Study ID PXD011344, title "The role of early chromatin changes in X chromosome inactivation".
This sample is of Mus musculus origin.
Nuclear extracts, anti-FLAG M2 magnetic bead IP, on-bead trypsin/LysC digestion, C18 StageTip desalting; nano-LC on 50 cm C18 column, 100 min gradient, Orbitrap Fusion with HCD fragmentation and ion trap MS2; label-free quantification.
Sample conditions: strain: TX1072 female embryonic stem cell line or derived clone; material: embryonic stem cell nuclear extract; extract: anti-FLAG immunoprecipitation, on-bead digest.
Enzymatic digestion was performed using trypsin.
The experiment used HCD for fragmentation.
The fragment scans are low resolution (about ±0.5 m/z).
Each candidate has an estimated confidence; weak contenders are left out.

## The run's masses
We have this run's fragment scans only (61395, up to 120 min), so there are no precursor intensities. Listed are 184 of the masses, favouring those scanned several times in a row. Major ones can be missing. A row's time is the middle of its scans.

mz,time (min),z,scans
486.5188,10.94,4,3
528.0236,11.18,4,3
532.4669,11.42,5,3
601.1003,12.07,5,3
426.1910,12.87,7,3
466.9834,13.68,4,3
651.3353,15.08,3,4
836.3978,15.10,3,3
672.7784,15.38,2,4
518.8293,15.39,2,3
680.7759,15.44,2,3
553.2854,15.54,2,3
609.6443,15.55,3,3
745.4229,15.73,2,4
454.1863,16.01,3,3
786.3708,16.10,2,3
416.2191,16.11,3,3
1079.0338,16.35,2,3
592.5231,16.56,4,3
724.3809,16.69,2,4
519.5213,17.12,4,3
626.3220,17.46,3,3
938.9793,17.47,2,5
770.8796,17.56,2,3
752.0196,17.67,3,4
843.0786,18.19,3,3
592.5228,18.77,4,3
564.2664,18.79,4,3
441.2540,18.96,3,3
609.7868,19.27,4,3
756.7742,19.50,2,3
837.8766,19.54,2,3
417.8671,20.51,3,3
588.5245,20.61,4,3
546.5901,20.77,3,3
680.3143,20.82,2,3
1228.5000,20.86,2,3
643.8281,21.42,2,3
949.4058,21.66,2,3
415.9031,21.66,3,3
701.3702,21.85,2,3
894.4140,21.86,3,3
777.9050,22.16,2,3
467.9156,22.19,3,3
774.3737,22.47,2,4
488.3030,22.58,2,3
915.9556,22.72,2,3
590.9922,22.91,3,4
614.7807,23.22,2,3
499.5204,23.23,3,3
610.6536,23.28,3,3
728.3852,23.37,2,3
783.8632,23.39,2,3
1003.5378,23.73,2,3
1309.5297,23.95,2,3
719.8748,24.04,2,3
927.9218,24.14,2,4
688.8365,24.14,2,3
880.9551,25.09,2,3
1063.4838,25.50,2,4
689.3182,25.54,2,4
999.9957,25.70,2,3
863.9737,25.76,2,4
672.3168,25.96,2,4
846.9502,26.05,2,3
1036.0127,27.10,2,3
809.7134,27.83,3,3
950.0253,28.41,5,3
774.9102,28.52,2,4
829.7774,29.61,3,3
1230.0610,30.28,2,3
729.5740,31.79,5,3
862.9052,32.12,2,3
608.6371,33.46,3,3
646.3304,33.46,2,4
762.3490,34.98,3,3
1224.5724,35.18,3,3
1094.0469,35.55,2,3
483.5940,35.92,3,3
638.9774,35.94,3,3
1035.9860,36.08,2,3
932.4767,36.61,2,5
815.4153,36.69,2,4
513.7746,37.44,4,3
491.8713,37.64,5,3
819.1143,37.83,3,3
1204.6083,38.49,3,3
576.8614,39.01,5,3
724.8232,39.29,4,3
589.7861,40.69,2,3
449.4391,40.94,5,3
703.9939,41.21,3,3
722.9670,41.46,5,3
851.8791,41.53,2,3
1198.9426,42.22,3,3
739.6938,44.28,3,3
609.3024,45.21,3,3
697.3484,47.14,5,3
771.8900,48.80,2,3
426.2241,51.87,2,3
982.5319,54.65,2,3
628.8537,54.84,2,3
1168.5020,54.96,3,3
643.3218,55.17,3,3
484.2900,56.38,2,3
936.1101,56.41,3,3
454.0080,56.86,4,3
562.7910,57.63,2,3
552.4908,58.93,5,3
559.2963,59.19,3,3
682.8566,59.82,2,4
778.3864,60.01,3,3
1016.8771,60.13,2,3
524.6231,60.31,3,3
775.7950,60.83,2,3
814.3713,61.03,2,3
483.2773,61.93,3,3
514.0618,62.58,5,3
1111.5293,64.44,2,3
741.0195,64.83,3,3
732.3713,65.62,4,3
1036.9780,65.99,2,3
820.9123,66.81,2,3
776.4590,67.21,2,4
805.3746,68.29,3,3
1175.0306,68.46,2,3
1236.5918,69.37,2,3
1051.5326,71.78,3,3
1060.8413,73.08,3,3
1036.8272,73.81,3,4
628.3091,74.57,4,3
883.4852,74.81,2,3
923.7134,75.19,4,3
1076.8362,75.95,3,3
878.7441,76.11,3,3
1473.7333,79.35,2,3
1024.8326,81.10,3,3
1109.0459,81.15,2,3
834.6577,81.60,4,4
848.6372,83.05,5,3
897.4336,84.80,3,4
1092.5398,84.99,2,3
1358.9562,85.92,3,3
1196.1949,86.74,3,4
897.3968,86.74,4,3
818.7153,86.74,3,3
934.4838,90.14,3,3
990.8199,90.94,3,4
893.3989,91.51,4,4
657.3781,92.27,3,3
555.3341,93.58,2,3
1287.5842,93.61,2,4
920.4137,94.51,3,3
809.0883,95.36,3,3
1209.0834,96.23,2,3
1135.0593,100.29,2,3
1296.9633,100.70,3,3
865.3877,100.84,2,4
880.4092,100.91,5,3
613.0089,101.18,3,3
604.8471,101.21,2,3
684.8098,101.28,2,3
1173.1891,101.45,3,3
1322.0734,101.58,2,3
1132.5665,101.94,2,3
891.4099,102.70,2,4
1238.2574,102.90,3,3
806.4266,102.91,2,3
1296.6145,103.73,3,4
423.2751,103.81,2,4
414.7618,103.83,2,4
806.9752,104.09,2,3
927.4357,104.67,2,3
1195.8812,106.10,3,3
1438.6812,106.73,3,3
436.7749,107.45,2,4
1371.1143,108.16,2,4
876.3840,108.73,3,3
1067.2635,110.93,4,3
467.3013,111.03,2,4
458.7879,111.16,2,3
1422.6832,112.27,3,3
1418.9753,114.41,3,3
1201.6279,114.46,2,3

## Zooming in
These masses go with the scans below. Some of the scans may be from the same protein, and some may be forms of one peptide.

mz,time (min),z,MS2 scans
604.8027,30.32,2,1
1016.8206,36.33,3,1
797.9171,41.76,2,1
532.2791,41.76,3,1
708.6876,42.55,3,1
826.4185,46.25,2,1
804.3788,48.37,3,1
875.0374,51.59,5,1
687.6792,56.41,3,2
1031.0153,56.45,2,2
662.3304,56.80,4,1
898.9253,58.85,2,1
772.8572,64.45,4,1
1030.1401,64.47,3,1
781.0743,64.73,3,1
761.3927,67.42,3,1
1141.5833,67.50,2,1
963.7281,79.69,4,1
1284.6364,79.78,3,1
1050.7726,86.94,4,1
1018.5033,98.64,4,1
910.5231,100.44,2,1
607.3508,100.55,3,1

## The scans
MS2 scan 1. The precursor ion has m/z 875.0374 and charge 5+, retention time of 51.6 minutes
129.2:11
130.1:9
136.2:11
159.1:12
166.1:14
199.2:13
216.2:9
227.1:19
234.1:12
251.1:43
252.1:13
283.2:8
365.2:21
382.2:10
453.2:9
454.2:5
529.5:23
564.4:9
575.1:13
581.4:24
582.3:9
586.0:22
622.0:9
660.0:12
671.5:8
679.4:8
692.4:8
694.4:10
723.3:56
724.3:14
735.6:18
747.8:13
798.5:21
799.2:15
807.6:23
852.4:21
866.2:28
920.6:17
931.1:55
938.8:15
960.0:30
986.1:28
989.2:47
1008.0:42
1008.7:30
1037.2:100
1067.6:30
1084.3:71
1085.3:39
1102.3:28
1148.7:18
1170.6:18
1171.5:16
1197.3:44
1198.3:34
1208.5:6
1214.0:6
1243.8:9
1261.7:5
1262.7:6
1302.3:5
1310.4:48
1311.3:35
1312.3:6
ID: IHNPLEHSELPGKQGLPEPEPVWTEERLHPAKPYAEED selected as M+2 90%
Protein: Leucine zipper protein 1 (Luzp1, Q8R4U7)
Matched peaks: {"b19 2+": 1037.2, "y18 2+": 1084.3, "y6": 723.3, "y22 2+": 1310.4, "b18 2+": 989.2, "y20 2+": 1197.3, "b2": 251.1, "y28 3+": 1067.6, "y16 2+": 986.1, "b20 2+": 1102.3, "b9 2+": 529.5, "b10 2+": 586.0, "y20 3+": 798.5, "b3": 365.2, "y19 2+": 1148.7, "b10": 1170.6, "b10 isotope": 1171.5, "y6 isotope": 724.3, "immonium W": 159.1, "immonium Y": 136.2, "b19 3+": 692.4, "y21 2+": 1261.7}

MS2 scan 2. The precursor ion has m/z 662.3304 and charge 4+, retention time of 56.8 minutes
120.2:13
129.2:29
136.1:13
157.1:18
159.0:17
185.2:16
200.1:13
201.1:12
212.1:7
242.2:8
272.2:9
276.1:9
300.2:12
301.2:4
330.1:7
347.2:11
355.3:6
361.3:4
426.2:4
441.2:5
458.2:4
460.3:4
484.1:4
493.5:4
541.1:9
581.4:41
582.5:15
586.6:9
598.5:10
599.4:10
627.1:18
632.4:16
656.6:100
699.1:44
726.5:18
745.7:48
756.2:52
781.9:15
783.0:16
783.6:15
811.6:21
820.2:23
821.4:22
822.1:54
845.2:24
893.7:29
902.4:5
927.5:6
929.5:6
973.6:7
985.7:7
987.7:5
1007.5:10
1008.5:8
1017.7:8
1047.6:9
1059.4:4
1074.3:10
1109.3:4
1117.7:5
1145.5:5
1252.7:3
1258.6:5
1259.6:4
ID: LADLGDSERQAPEEKDFLATVEGR 99%
Protein: G-patch domain and KOW motifs-containing protein (Gpkow, Q56A08)
Matched peaks: {"b14 2+": 756.2, "y23 3+ or y15 2+": 845.2, "b15-H2O 2+": 811.6, "y19 3+": 726.5, "y1-H2O or a2": 157.1, "y6": 632.4, "b2": 185.2, "y14 2+": 781.9, "immonium F": 120.2, "b3": 300.2, "y9": 1007.5, "a3": 272.2, "y9 isotope": 1008.5, "a9": 929.5, "y3": 361.3, "y4": 460.3}

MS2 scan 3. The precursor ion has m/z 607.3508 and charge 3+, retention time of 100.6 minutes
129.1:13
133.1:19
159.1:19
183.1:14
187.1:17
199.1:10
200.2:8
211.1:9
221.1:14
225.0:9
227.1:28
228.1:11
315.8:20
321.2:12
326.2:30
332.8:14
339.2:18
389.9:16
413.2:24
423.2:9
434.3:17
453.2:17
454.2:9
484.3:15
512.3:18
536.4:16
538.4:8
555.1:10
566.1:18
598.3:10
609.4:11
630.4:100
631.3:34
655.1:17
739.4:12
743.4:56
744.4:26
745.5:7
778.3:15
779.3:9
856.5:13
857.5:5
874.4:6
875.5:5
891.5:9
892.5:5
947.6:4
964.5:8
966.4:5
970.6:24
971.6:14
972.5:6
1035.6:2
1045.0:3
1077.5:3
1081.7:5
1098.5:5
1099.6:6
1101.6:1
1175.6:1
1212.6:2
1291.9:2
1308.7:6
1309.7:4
ID: VSPEVPLQNILPVICAK 99%
Protein: Protein cordon-bleu (Cobl, Q5NBX1)
Matched peaks: {"y6": 630.4, "y7": 743.4, "y6 isotope": 631.3, "y7 isotope": 744.4, "y9": 970.6, "b4": 413.2, "y6 2+": 315.8, "a2": 159.1, "b5": 512.3, "y12 2+": 655.1, "y4": 434.3, "b2": 187.1, "y9 isotope": 971.6, "y1-H2O": 129.1, "y8": 856.5, "y3": 321.2, "b6": 609.4, "b9": 964.5, "y12": 1308.7, "y10": 1098.5, "y8 isotope": 857.5, "y10-NH3": 1081.7, "y12 isotope": 1309.7, "b9-NH3": 947.6, "b10": 1077.5}

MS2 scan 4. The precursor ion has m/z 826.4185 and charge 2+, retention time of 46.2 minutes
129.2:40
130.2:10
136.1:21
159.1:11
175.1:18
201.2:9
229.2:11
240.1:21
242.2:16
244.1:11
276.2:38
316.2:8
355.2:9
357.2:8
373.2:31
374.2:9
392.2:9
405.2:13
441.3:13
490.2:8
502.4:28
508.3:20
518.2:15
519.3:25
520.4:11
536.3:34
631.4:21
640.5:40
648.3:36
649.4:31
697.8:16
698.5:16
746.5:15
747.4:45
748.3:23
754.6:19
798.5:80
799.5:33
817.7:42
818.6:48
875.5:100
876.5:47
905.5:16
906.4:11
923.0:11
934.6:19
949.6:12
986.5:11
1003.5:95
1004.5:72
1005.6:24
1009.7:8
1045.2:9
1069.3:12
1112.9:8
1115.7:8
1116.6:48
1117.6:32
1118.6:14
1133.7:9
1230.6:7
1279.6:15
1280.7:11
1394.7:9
ID: GSLDYLKQVENETR 99%
Protein: Leucine zipper protein 1 (Luzp1, Q8R4U7)
Matched peaks: {"y7": 875.5, "y8": 1003.5, "y9": 1116.6, "y7 isotope": 876.5, "y6": 747.4, "parent-H2O 2+": 817.7, "y10 2+": 640.5, "y2": 276.2, "y5": 648.3, "b5": 536.3, "y9 isotope": 1117.6, "b4": 373.2, "y8 2+": 502.4, "y4": 519.3, "y6 isotope": 748.3, "immonium Y": 136.1, "b3-H2O": 240.1, "b6-H2O or y10-H2O 2+": 631.4, "a5": 508.3, "y12 2+": 754.6, "y1": 175.1, "b8": 905.5, "b5-H2O": 518.2, "y10": 1279.6, "y3": 405.2, "b9-H2O or y8-NH3": 986.5, "y10 isotope": 1280.7, "y4 isotope": 520.4, "b8 isotope": 906.4, "y11": 1394.7, "b4 isotope": 374.2, "b4-H2O": 355.2, "b10": 1133.7, "b10-H2O": 1115.7, "b11-NH3": 1230.6}

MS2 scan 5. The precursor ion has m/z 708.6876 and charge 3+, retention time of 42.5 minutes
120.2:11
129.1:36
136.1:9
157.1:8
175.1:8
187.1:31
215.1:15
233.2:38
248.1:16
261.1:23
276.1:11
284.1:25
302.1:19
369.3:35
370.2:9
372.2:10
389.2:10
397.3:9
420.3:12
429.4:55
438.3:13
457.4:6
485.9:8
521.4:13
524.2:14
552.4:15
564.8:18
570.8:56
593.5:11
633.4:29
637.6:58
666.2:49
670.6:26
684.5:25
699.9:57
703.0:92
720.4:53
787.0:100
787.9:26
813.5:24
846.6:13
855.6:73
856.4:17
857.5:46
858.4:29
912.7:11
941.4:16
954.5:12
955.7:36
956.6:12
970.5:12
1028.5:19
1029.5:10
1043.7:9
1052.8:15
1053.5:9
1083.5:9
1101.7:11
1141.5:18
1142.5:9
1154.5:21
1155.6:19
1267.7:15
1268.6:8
ID: DVSLHSALMEAIHSSGGREK 99%
Protein: Protein cordon-bleu (Cobl, Q5NBX1)
Matched peaks: {"y15 2+": 787.0, "y16 2+": 855.6, "y18 3+": 637.6, "y16 3+": 570.8, "y8 2+": 429.4, "y7": 720.4, "y8": 857.5, "y18 2+": 955.7, "y1-H2O": 129.1, "a2": 187.1, "y8 isotope": 858.4, "y6": 633.4, "y19 3+": 670.6, "b3-H2O": 284.1, "b11": 1154.5, "b11 isotope": 1155.6, "b3": 302.1, "b2": 215.1, "b12": 1267.7, "b5": 552.4, "y10 2+": 521.4, "b9": 954.5, "y9": 970.5, "y2": 276.1, "b10": 1083.5, "b4-H2O": 397.3, "y9 2+": 485.9, "b12 isotope": 1268.6}

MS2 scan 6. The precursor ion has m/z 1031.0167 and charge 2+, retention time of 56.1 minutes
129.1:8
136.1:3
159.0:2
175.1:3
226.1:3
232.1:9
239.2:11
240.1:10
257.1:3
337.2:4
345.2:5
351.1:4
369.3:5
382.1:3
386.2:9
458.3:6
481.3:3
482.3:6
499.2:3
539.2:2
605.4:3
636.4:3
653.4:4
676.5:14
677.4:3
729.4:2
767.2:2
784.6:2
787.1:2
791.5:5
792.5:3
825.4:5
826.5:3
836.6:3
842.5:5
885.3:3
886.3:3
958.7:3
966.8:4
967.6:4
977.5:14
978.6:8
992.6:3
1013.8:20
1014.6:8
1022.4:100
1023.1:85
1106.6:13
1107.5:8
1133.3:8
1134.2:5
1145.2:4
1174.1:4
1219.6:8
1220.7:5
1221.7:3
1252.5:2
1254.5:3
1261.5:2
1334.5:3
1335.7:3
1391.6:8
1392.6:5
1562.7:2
ID: QKELGNGDIEGEDAFLLGR 99%
Protein: Leucine zipper protein 1 (Luzp1, Q8R4U7)
Matched peaks: {"parent-H2O 2+": 1022.4, "y9": 977.5, "y6": 676.5, "y10": 1106.6, "b2-H2O": 239.2, "b3": 386.2, "y2": 232.1, "y9 isotope": 978.6, "y13": 1391.6, "y10 isotope": 1107.5, "y11": 1219.6, "b4-NH3": 482.3, "y4": 458.3, "y11 isotope": 1220.7, "y13 isotope": 1392.6, "y7": 791.5, "b8-NH3": 825.4, "b8": 842.5, "y3": 345.2, "b3-NH3": 369.3, "b6-NH3": 653.4, "b4": 499.2, "b2": 257.1, "b8-NH3 isotope": 826.5, "y6 isotope": 677.4, "y1": 175.1, "b4-H2O": 481.3, "y5": 605.4, "y7 isotope": 792.5, "y15": 1562.7, "b12-H2O": 1252.5, "b5-NH3": 539.2}

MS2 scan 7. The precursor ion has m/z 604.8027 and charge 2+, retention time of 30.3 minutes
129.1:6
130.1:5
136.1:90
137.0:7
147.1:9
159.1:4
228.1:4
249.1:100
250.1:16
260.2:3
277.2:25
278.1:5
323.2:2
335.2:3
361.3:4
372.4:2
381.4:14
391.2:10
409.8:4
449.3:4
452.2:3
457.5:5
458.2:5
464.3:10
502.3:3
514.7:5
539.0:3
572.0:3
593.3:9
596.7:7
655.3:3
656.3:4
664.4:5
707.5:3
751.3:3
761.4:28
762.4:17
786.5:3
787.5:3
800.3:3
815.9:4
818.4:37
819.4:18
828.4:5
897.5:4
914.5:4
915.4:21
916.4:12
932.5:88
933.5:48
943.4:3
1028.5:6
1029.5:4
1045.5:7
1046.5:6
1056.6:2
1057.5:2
ID: YLNGPAECTIK 99%
Protein: Protein cordon-bleu (Cobl, Q5NBX1)
Matched peaks: {"a2": 249.1, "y9": 932.5, "y9 isotope": 933.5, "y8": 818.4, "y7": 761.4, "b2": 277.2, "y9-NH3": 915.4, "y8 isotope": 819.4, "y7 isotope": 762.4, "y7 2+": 381.4, "y9-NH3 isotope": 916.4, "b3": 391.2, "y4": 464.3, "y5": 593.3, "y1": 147.1, "y10-NH3": 1028.5, "y1-H2O": 129.1, "y6": 664.4, "y3": 361.3, "y8 2+": 409.8, "y10-NH3 isotope": 1029.5, "y9-H2O": 914.5, "y2": 260.2}

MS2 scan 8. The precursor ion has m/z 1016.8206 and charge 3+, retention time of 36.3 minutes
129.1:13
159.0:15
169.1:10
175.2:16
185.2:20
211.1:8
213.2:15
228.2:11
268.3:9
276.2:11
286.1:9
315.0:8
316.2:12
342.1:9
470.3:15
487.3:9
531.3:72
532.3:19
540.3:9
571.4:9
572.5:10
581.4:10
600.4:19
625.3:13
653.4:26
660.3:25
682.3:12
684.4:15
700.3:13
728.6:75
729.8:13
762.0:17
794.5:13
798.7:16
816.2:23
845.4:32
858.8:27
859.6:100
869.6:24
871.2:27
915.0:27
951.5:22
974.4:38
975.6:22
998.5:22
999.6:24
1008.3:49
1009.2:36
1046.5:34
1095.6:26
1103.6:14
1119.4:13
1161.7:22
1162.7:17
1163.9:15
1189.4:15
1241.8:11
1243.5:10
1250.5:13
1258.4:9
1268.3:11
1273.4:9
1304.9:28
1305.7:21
ID: unassigned

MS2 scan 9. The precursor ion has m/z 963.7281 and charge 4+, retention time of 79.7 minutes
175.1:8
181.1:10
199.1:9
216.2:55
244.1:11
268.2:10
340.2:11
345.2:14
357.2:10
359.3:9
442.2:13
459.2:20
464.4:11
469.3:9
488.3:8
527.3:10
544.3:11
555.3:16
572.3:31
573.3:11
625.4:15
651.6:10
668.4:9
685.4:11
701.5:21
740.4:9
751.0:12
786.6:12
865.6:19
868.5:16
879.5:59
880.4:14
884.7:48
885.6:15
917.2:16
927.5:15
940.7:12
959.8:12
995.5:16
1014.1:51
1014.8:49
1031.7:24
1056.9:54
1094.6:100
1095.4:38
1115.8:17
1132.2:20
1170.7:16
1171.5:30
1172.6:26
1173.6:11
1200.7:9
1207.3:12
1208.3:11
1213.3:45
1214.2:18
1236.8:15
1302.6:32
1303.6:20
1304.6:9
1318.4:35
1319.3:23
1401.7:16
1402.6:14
ID: SQENILQGFSLPNKEGVDQPVAVVMEDSSQHEALR 99%
Protein: Leucine zipper protein 1 (Luzp1, Q8R4U7)
Matched peaks: {"y30 3+": 1094.6, "y24 3+": 879.5, "b2": 216.2, "y29 3+": 1056.9, "y28 3+": 1014.1, "y16 2+": 884.7, "y24 2+": 1318.4, "y11": 1302.6, "b5": 572.3, "y10": 1171.5, "y10 isotope": 1172.6, "y12 2+": 701.5, "y11 isotope": 1303.6, "b4": 459.2, "b21-H2O 2+ or y31 3+": 1132.2, "b5-NH3": 555.3, "y12": 1401.7, "y8": 927.5, "y5": 625.4, "y12 isotope": 1402.6, "b3": 345.2, "b4-NH3": 442.2, "y13 2+": 751.0, "y14 2+": 786.6, "a5": 544.3, "b6": 685.4, "b5 isotope": 573.3, "y8 2+": 464.4, "b6-NH3": 668.4, "b11-NH3": 1200.7, "y3": 359.3, "b2-NH3": 199.1, "y1": 175.1, "y4": 488.3}

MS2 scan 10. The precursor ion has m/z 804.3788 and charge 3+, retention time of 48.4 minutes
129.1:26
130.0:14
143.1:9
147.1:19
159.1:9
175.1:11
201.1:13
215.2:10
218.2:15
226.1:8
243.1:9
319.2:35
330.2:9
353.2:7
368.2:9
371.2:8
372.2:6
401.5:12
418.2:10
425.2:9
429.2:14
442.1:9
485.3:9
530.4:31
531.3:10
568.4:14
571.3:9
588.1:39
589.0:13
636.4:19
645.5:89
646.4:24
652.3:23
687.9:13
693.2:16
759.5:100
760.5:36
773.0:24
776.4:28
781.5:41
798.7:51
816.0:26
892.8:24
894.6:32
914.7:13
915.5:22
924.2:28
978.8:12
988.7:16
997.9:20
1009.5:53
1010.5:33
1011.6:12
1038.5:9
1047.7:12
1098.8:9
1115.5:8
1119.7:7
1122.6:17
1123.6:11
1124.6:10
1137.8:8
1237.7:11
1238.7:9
ID: SSGREKPDSDDDLDIESFVTAK 99%
Protein: Leucine zipper protein 1 (Luzp1, Q8R4U7)
Matched peaks: {"b14 2+": 759.5, "b12 2+ or b6": 645.5, "y9": 1009.5, "parent-H2O 3+": 798.7, "y7": 781.5, "b11 2+": 588.1, "y3": 319.2, "y9 isotope": 1010.5, "y8": 894.6, "b10 2+": 530.4, "b17 2+": 924.2, "y1-H2O": 129.1, "b15 2+": 816.0, "y6": 652.3, "b18 2+": 997.9, "y1": 147.1, "b12-H2O 2+": 636.4, "y10": 1122.6, "b18-H2O 2+": 988.7, "y2": 218.2, "b8 2+": 429.2, "y2-NH3": 201.1, "y10 isotope": 1123.6, "b2": 175.1, "y11": 1237.7, "y4": 418.2, "y11 isotope": 1238.7, "b4-NH3": 371.2}

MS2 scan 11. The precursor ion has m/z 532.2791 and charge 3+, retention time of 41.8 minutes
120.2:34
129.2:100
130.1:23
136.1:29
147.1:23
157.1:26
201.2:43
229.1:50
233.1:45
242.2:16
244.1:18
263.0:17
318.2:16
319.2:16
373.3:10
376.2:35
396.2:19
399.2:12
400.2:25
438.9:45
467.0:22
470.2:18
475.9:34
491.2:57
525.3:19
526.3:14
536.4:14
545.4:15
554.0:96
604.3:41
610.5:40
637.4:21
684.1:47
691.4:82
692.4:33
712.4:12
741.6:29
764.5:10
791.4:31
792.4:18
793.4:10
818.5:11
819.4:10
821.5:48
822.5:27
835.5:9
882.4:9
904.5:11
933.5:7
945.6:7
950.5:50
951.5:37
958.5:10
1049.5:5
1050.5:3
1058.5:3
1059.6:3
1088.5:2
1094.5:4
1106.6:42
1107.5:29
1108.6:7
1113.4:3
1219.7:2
ID: LDFIGVEGSNYPRK 99%
Protein: Ubiquitin-associated protein 2-like (Ubap2l, Q80X50)
Matched peaks: {"y1-H2O": 129.2, "y10 2+": 554.0, "y8": 950.5, "b2": 229.1, "y7": 821.5, "y12 2+": 684.1, "a2": 201.2, "y10": 1106.6, "y11 2+": 610.5, "y8 isotope": 951.5, "b3": 376.2, "y8 2+": 475.9, "immonium F": 120.2, "y10 isotope": 1107.5, "immonium Y": 136.1, "y13 2+": 741.6, "y7 isotope": 822.5, "y3": 400.2, "y1": 147.1, "y9 2+": 525.3, "y6": 764.5, "y8-NH3": 933.5, "y9": 1049.5, "y9 isotope": 1050.5, "y10-H2O": 1088.5, "y11": 1219.7}

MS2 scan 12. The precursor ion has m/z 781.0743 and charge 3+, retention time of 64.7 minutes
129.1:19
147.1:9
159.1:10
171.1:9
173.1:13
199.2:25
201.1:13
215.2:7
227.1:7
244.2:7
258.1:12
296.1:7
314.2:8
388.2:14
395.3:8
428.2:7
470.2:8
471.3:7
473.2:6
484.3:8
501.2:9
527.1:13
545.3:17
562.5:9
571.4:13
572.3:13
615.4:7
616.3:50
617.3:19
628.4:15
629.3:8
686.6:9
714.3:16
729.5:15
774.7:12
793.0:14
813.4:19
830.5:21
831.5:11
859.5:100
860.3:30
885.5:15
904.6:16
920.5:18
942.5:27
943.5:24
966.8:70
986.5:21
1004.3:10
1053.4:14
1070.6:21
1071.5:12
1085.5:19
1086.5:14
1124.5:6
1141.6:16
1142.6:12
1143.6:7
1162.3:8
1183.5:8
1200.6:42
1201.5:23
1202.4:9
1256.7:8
ID: SLEERENAGVDPTLTIPMIQK 99%
Protein: G-patch domain and KOW motifs-containing protein (Gpkow, Q56A08)
Matched peaks: {"y5": 616.3, "b11": 1200.6, "b11 isotope": 1201.5, "b9": 986.5, "y7": 830.5, "y1-H2O": 129.1, "y5 isotope": 617.3, "b10": 1085.5, "y7-NH3": 813.4, "y10": 1141.6, "y6": 729.5, "y3": 388.2, "b10 isotope": 1086.5, "a2": 173.1, "y10 2+": 571.4, "b2": 201.1, "y10 isotope": 1142.6, "y7 isotope": 831.5, "y1": 147.1, "y10-H2O 2+": 562.5, "y4-H2O": 501.2, "y11": 1256.7, "b11-NH3": 1183.5, "b5": 615.4}

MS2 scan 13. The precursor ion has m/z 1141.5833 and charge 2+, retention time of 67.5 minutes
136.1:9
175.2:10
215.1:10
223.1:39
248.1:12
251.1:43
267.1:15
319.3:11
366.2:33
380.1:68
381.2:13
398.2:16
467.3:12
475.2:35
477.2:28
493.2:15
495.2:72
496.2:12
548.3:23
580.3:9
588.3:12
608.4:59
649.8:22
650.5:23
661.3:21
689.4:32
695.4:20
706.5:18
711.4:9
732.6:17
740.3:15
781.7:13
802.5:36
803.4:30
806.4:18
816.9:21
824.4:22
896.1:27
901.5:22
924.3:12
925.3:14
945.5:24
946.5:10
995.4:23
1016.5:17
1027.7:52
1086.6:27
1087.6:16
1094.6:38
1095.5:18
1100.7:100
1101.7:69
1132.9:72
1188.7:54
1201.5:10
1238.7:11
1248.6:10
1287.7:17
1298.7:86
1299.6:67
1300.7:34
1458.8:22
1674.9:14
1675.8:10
ID: VEHEISEGNVATAAAAALASAATK 99%
Protein: SWI/SNF complex subunit SMARCC1 (Smarcc1, P97496)
Matched peaks: {"b4": 495.2, "parent-H2O 2+": 1132.9, "b5": 608.4, "y14": 1188.7, "y22 2+": 1027.7, "b10": 1094.6, "b3": 366.2, "y9": 803.4, "b4-H2O or y5": 477.2, "y11": 945.5, "b9": 995.4, "y6": 548.3, "b7": 824.4, "y17": 1458.8, "y7": 661.3, "b6": 695.4, "b7-H2O": 806.4, "b10 isotope": 1095.5, "y8": 732.6, "y15": 1287.7, "y12": 1016.5, "b15 2+": 740.3, "y19": 1674.9, "b4 isotope": 496.2, "a4": 467.3, "y2": 248.1, "y3": 319.3, "y19 isotope": 1675.8, "y11 isotope": 946.5, "b12-H2O": 1248.6, "a5": 580.3}

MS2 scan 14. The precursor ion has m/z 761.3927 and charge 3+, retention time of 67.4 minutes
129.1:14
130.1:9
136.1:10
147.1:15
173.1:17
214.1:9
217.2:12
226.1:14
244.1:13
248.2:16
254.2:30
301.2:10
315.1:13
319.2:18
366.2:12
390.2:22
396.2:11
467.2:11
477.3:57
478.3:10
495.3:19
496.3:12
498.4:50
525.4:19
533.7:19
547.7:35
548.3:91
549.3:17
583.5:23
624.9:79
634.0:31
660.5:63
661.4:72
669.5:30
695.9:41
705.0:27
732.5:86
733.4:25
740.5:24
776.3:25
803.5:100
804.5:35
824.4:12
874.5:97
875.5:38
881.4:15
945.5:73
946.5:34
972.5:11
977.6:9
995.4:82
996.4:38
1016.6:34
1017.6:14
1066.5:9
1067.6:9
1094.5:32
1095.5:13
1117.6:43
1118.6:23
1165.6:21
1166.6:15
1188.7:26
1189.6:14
Same neutral mass as scan 13, at another charge and at about the same time. The peaks in common include that scan's y3, y6, y7, y8, y9, y11, y12 and y14.
ID: VEHEISEGNVATAAAAALASAATK 99%
Protein: SWI/SNF complex subunit SMARCC1 (Smarcc1, P97496)
Matched peaks: {"y9": 803.5, "y10": 874.5, "y6": 548.3, "y8": 732.5, "b9": 995.4, "b12-H2O 2+": 624.9, "y11": 945.5, "y7": 661.4, "b13-H2O 2+": 660.5, "y5": 477.3, "b9 2+": 498.4, "y13": 1117.6, "b14-H2O 2+": 695.9, "b9 isotope": 996.4, "y10 isotope": 875.5, "y9 isotope": 804.5, "b10 2+": 547.7, "y11 isotope": 946.5, "y12": 1016.6, "b10": 1094.5, "b12 2+": 634.0, "b13 2+": 669.5, "b14 2+": 705.0, "y14": 1188.7, "y8 isotope": 733.4, "b16 2+": 776.3, "b15 2+": 740.5, "y13 isotope": 1118.6, "b11 2+": 583.5, "y4": 390.2, "b11": 1165.6, "b4": 495.3, "y3": 319.2, "y6 isotope": 549.3, "y2": 248.2, "b8": 881.4, "b11 isotope": 1166.6, "y1": 147.1, "y12 isotope": 1017.6, "y1-H2O": 129.1, "y14 isotope": 1189.6, "b10 isotope": 1095.5, "b3": 366.2, "b7": 824.4, "a4": 467.2, "y5 isotope": 478.3, "y3-H2O": 301.2, "a10": 1066.5}

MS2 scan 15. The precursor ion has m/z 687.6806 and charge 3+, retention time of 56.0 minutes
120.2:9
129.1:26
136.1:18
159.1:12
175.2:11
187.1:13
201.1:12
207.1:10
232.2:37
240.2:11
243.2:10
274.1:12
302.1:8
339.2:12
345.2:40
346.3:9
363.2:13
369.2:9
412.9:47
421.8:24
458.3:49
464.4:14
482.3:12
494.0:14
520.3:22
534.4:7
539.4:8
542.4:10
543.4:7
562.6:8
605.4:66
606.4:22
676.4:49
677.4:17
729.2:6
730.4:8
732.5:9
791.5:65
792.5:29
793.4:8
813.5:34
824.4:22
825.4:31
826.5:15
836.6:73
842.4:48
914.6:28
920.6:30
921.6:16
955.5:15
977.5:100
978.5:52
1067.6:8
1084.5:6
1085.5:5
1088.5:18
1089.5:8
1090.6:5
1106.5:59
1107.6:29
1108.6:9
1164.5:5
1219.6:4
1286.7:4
The same neutral mass as scan 6, at another charge and at about the same time. Recurring here: scan 6's y3, y4, y5, y6, y7, y9, y10 and y11.
ID: QKELGNGDIEGEDAFLLGR 99%
Protein: Leucine zipper protein 1 (Luzp1, Q8R4U7)
Matched peaks: {"y9": 977.5, "y5": 605.4, "y7": 791.5, "y10": 1106.5, "y9 isotope": 978.5, "y4": 458.3, "y6": 676.4, "b8": 842.4, "y3": 345.2, "y2": 232.2, "b8-NH3": 825.4, "y8": 920.6, "y10 isotope": 1107.6, "y7 isotope": 792.5, "b2 2+": 129.1, "b8 2+": 421.8, "y5 isotope": 606.4, "b8-H2O": 824.4, "y10-H2O": 1088.5, "y6 isotope": 677.4, "y8 isotope": 921.6, "b8-NH3 isotope": 826.5, "b9": 955.5, "b4-NH3": 482.3, "y1": 175.2, "b2-NH3": 240.2, "b3-NH3": 369.2, "b5-NH3": 539.4, "b10-NH3": 1067.6, "b14 2+": 729.2, "b10": 1084.5, "b10 isotope": 1085.5, "y11": 1219.6}

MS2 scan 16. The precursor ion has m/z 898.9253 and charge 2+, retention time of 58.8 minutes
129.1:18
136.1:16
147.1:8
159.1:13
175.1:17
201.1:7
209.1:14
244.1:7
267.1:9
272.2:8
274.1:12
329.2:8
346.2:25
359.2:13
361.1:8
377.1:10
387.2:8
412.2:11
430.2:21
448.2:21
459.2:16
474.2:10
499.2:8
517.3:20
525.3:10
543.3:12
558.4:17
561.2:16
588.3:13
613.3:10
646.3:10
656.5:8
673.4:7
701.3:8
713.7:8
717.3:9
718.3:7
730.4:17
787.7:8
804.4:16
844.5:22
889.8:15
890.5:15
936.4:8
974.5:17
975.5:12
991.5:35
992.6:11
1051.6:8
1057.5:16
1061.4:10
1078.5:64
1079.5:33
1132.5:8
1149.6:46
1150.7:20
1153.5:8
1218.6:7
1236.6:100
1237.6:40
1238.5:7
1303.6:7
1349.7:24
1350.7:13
ID: SSSDALSASFNGDVLGNR 99%
Protein: Rho GTPase-activating protein 32 (Arhgap32, Q811P8)
Matched peaks: {"y12": 1236.6, "y10": 1078.5, "y11": 1149.6, "y12 isotope": 1237.6, "y9": 991.5, "y10 isotope": 1079.5, "y3": 346.2, "y13": 1349.7, "y8": 844.5, "b5-H2O": 430.2, "b5": 448.2, "y11 isotope": 1150.7, "y7": 730.4, "y5": 558.4, "y9-NH3": 974.5, "b2 or y1": 175.1, "b6": 561.2, "y4": 459.2, "parent-H2O 2+": 889.8, "b4-H2O": 359.2, "y13 isotope": 1350.7, "b6-H2O": 543.3, "y9-NH3 isotope": 975.5, "y9 isotope": 992.6, "b4": 377.1, "b8-H2O": 701.3, "y3-NH3": 329.2, "a2": 147.1, "y11-NH3": 1132.5, "y6-NH3": 656.5, "y2-NH3": 272.2, "b3-H2O": 244.1, "y6": 673.4, "y12-H2O": 1218.6}

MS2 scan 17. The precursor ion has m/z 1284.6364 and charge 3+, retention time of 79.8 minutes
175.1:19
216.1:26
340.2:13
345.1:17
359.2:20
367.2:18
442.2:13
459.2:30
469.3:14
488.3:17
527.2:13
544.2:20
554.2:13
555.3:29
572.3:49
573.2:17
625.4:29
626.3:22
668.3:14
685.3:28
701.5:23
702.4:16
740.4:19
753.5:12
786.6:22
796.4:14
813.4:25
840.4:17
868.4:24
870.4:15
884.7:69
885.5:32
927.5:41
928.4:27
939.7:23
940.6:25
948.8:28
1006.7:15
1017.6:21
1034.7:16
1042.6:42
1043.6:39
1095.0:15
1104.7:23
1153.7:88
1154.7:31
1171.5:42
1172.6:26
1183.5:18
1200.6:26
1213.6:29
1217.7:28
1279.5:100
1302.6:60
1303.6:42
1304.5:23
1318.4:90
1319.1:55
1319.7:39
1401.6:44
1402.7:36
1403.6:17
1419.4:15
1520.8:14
The same neutral mass as scan 9, in a different charge state and at about the same time. Recurring here: scan 9's y8, y10, y11, y12, y12 2+, y14 2+, y16 2+ and y24 2+.
ID: SQENILQGFSLPNKEGVDQPVAVVMEDSSQHEALR 99%
Protein: Leucine zipper protein 1 (Luzp1, Q8R4U7)
Matched peaks: {"y24 2+": 1318.4, "y16 2+": 884.7, "y11": 1302.6, "b5": 572.3, "y12": 1401.6, "y11 isotope": 1303.6, "y9": 1042.6, "y10": 1171.5, "y8": 927.5, "y12 isotope": 1402.7, "b4": 459.2, "y5": 625.4, "b5-NH3": 555.3, "y17 2+": 948.8, "b6": 685.3, "b11": 1217.7, "y8 isotope": 928.4, "b2": 216.1, "y10 isotope": 1172.6, "b11-NH3": 1200.6, "b7": 813.4, "b10": 1104.7, "y12 2+": 701.5, "y14 2+": 786.6, "b9": 1017.6, "y3": 359.2, "y1": 175.1, "b3": 345.1, "b5 isotope": 573.2, "y4": 488.3, "y7": 840.4, "b8": 870.4, "b6-NH3": 668.3, "b7-NH3": 796.4, "b5-H2O": 554.2, "b4-NH3": 442.2, "y6": 753.5}

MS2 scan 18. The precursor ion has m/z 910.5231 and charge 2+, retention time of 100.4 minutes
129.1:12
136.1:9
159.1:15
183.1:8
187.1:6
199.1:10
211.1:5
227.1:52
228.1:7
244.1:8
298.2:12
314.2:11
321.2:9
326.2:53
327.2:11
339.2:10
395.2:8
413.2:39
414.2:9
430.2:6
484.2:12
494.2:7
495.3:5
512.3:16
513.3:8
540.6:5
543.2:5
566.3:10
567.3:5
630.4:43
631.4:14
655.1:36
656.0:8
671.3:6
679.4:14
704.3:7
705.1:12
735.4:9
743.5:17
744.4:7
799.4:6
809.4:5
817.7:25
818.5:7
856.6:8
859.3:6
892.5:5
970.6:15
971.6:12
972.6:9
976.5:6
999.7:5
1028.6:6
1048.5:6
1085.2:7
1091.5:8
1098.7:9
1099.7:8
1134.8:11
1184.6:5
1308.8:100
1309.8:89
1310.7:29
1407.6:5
Same neutral mass as scan 3, at another charge and at about the same time. Recurring here: scan 3's y3, y6, y7, y8, y9, y10, y12 and y12 2+.
ID: VSPEVPLQNILPVICAK 99%
Protein: Protein cordon-bleu (Cobl, Q5NBX1)
Matched peaks: {"y12": 1308.8, "y12 isotope": 1309.8, "y6": 630.4, "b4": 413.2, "y12 2+": 655.1, "y15 2+": 817.7, "y7": 743.5, "b5": 512.3, "y9": 970.6, "a2": 159.1, "y6 isotope": 631.4, "y1-H2O": 129.1, "a5": 484.2, "y3": 321.2, "b4 isotope": 414.2, "y10": 1098.7, "y8": 856.6, "b4-H2O": 395.2, "y7 isotope": 744.4, "b5-H2O": 494.2, "b2": 187.1}

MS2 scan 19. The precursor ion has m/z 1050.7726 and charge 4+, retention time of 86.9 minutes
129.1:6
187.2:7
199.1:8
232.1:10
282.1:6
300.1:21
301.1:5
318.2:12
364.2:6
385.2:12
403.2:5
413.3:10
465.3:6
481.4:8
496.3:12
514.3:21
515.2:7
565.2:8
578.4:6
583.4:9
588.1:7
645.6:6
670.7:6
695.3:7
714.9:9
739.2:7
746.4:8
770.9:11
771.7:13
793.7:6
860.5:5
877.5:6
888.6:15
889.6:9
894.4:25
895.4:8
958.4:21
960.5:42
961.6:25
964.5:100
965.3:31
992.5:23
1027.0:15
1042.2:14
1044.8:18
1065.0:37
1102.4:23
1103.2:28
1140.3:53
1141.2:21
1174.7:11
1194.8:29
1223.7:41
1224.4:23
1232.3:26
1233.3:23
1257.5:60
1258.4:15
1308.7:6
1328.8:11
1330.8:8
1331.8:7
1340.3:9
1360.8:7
ID: ESTLTSYIILQ[+0.9840]TEEKPSSLSTDGQDADDTLPSSIFGPKK 35%; ESTLTSYIILQTEEKPSSLSTDGQDADDTLPSSIFGPKK selected as M+1 30%; ESTLTSYIILQTEEKPSSLSTDGQ[+0.9840]DADDTLPSSIFGPKK 10%
Protein: Protein cordon-bleu (Cobl, Q5NBX1), if the peptide is right
Matched peaks under the best match: {"y35 3+": 1257.5, "y22 2+": 1140.3, "y9": 960.5, "y34 3+": 1223.7, "y30 3+": 1065.0, "y33 3+": 1194.8, "y24 2+": 1232.3, "b3-H2O": 300.1, "b5-H2O": 514.3, "y17 2+": 888.6, "b3": 318.2, "y11": 1174.7, "y37 3+": 1328.8, "b4-H2O": 413.3, "b2-H2O": 199.1, "y26 2+": 1360.8, "y11 2+": 588.1, "b5-H2O isotope": 515.2, "y1-H2O": 129.1, "y12 2+": 645.6, "b8-H2O": 877.5, "a4": 403.2}

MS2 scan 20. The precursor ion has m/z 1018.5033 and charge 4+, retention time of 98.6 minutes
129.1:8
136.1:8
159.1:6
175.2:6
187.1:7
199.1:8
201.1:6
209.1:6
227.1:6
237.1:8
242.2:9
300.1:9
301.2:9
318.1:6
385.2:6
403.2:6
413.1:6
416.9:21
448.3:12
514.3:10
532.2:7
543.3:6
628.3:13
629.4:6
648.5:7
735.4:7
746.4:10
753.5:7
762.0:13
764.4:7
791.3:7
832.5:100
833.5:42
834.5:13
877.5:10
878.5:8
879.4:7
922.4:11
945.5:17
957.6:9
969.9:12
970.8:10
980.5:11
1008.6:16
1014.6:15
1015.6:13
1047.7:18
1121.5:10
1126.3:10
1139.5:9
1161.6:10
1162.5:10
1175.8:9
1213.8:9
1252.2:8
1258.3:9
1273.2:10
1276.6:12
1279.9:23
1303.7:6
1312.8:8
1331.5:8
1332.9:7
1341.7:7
ID: ESTLTSYIILQTEEKPSSLSTDGQDADDTLPSSIFGPK 90%
Protein: Protein cordon-bleu (Cobl, Q5NBX1)
Matched peaks: {"y8": 832.5, "y8 isotope": 833.5, "y8 2+": 416.9, "y9": 945.5, "b9": 1008.6, "y12": 1276.6, "y4": 448.3, "a9": 980.5, "b5-H2O": 514.3, "b8-H2O": 877.5, "b10": 1121.5, "y11": 1161.6, "b3-H2O": 300.1, "immonium Y": 136.1, "y35 3+": 1252.2, "y1-H2O": 129.1, "b2-H2O": 199.1, "b5": 532.2, "b7-H2O": 764.4, "y7": 735.4, "y6": 648.5, "y2-NH3": 227.1, "b3": 318.1, "b4-H2O": 413.1, "y5-H2O": 543.3, "a4": 403.2}

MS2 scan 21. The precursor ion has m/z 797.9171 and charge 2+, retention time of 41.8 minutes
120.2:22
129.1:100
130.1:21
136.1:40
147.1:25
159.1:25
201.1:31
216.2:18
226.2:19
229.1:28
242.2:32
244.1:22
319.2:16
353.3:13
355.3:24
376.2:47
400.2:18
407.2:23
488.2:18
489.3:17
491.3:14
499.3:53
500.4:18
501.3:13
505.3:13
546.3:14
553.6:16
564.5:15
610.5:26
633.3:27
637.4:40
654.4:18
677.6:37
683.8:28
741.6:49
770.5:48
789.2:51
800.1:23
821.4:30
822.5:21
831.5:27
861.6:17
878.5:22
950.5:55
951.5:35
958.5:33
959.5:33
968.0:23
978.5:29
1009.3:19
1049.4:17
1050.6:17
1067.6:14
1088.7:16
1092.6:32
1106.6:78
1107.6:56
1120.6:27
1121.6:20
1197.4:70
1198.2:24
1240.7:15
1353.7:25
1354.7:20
Same neutral mass as scan 11, in a different charge state and at about the same time. The peaks in common include that scan's b3, y1, y3, y7, y8, y10, y11 2+ and y13 2+.
ID: LDFIGVEGSNYPRK 99%
Protein: Ubiquitin-associated protein 2-like (Ubap2l, Q80X50)
Matched peaks: {"y1-H2O": 129.1, "y10": 1106.6, "y10 isotope": 1107.6, "y8": 950.5, "parent-H2O 2+": 789.2, "y13 2+": 741.6, "b3": 376.2, "immonium Y": 136.1, "y5": 677.6, "y8 isotope": 951.5, "a2": 201.1, "y7": 821.4, "b2": 229.1, "b8": 831.5, "y11 2+": 610.5, "y1": 147.1, "immonium F": 120.2, "y7 isotope": 822.5, "y3": 400.2, "b4": 489.3, "b5": 546.3}

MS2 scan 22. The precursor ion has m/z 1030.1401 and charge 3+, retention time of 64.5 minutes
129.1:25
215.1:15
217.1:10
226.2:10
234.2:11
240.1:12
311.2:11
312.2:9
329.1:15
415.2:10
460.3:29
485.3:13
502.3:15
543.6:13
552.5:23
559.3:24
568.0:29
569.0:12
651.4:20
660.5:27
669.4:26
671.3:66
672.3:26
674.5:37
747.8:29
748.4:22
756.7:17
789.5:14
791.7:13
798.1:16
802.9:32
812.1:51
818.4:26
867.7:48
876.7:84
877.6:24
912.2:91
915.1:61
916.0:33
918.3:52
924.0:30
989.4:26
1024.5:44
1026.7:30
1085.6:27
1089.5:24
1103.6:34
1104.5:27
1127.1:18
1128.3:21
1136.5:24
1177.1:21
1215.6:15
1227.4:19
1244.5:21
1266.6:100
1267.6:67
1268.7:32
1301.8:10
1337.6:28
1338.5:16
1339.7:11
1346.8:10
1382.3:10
ID: ELGDVSHGGHNPFFQEAPSTYFPNPESK 90%
Protein: NEDD4-binding protein 2-like 2 (N4bp2, F8VQG7)
Matched peaks: {"y11": 1266.6, "b17 2+": 912.2, "b16 2+": 876.7, "y11 isotope": 1267.6, "y6": 671.3, "b15 2+": 812.1, "b16-H2O 2+": 867.7, "parent-H2O 3+": 1024.5, "b13 2+": 674.5, "b11": 1103.6, "b15-H2O 2+": 802.9, "y4": 460.3, "b14 2+": 747.8, "y12 or y24 2+": 1337.6, "b11-H2O": 1085.6, "b11 isotope": 1104.5, "y12 2+": 669.4, "y7": 818.4, "y6 isotope": 672.3, "b10": 989.4, "y1-H2O": 129.1, "b21 2+": 1136.5, "b11 2+": 552.5, "y22 2+": 1244.5, "b21-H2O 2+": 1127.1, "y14 2+": 798.1, "a2": 215.1, "y2": 234.2, "y2-NH3": 217.1, "b4": 415.2}

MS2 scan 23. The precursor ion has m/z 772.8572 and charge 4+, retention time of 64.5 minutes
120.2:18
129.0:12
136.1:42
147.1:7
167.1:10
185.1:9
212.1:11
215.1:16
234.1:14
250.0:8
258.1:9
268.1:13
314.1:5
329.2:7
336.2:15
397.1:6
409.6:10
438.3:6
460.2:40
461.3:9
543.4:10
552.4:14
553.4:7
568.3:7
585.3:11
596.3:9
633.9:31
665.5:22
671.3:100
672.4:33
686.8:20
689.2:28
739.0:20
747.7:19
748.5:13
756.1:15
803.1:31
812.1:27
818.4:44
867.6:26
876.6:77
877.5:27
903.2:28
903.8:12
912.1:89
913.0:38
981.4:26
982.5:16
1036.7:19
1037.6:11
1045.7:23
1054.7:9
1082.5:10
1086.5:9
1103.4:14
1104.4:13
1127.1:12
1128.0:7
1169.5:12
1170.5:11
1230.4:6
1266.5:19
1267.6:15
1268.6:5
The same neutral mass as scan 22, in a different charge state and at about the same time. Recurring here: that scan's b15 2+, b16 2+, b17 2+, y2, y4, y6, y7 and y11.
ID: ELGDVSHGGHNPFFQEAPSTYFPNPESK 90%
Protein: NEDD4-binding protein 2-like 2 (N4bp2, F8VQG7)
Matched peaks: {"y6": 671.3, "b17 2+": 912.1, "b16 2+": 876.6, "y7": 818.4, "immonium Y": 136.1, "y4": 460.2, "y6 isotope": 672.4, "b15-H2O 2+": 803.1, "y11 2+": 633.9, "b15 2+": 812.1, "b16-H2O 2+": 867.6, "y8": 981.4, "b20-H2O 2+": 1045.7, "b14-H2O 2+": 739.0, "y11": 1266.5, "b14 2+": 747.7, "y8 isotope": 982.5, "a2": 215.1, "y11 isotope": 1267.6, "y6 2+": 336.2, "y2": 234.1, "b11 2+": 552.4, "b11": 1103.4, "y10": 1169.5, "b21-H2O 2+": 1127.1, "y1-H2O": 129.0, "y10 2+": 585.3, "y10 isotope": 1170.5, "y9": 1082.5, "y4 isotope": 461.3, "b20 2+": 1054.7, "b11-NH3": 1086.5, "y1": 147.1, "b4-H2O": 397.1}

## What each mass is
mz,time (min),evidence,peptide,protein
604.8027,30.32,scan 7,YLNGPAECTIK,Cobl
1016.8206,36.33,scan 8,not assigned,-
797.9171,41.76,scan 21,LDFIGVEGSNYPRK,Ubap2l
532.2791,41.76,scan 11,LDFIGVEGSNYPRK,Ubap2l
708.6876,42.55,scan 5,DVSLHSALMEAIHSSGGREK,Cobl
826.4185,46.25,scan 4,GSLDYLKQVENETR,Luzp1
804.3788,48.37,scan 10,SSGREKPDSDDDLDIESFVTAK,Luzp1
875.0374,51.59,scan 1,IHNPLEHSELPGKQGLPEPEPVWTEERLHPAKPYAEED selected as M+2,Luzp1
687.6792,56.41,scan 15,QKELGNGDIEGEDAFLLGR,Luzp1
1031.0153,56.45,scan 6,QKELGNGDIEGEDAFLLGR,Luzp1
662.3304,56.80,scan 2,LADLGDSERQAPEEKDFLATVEGR,Gpkow
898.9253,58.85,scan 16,SSSDALSASFNGDVLGNR,Arhgap32
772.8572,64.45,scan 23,ELGDVSHGGHNPFFQEAPSTYFPNPESK,N4bp2
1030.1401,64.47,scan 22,ELGDVSHGGHNPFFQEAPSTYFPNPESK,N4bp2
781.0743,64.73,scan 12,SLEERENAGVDPTLTIPMIQK,Gpkow
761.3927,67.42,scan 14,VEHEISEGNVATAAAAALASAATK,Smarcc1
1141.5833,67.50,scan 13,VEHEISEGNVATAAAAALASAATK,Smarcc1
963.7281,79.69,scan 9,SQENILQGFSLPNKEGVDQPVAVVMEDSSQHEALR,Luzp1
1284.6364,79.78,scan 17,SQENILQGFSLPNKEGVDQPVAVVMEDSSQHEALR,Luzp1
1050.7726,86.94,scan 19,ESTLTSYIILQ[+0.9840]TEEKPSSLSTDGQDADDTLPSSIFGPKK (only a guess),"Cobl, if the peptide is right"
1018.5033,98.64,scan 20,ESTLTSYIILQTEEKPSSLSTDGQDADDTLPSSIFGPK,Cobl
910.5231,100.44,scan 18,VSPEVPLQNILPVICAK,Cobl
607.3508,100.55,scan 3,VSPEVPLQNILPVICAK,Cobl

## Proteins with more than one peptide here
- Scans 1, 4, 6, 9, 10, 15 and 17: 5 peptides of Leucine zipper protein 1 (Luzp1, Q8R4U7). These scans cover residues 260-273, 351-369, 612-646, 652-673 and 1031-1068 of its 1068 residues.
- Scans 2 and 12: 2 peptides of G-patch domain and KOW motifs-containing protein (Gpkow, Q56A08). These scans cover residues 30-53 and 115-135 of its 488 residues.
- Scans 3, 5, 7, 18 and 20: 4 peptides of Protein cordon-bleu (Cobl, Q5NBX1). These scans cover residues 171-187, 854-864, 1131-1168 and 1182-1201 of its 1337 residues. Scan 19 may belong here too.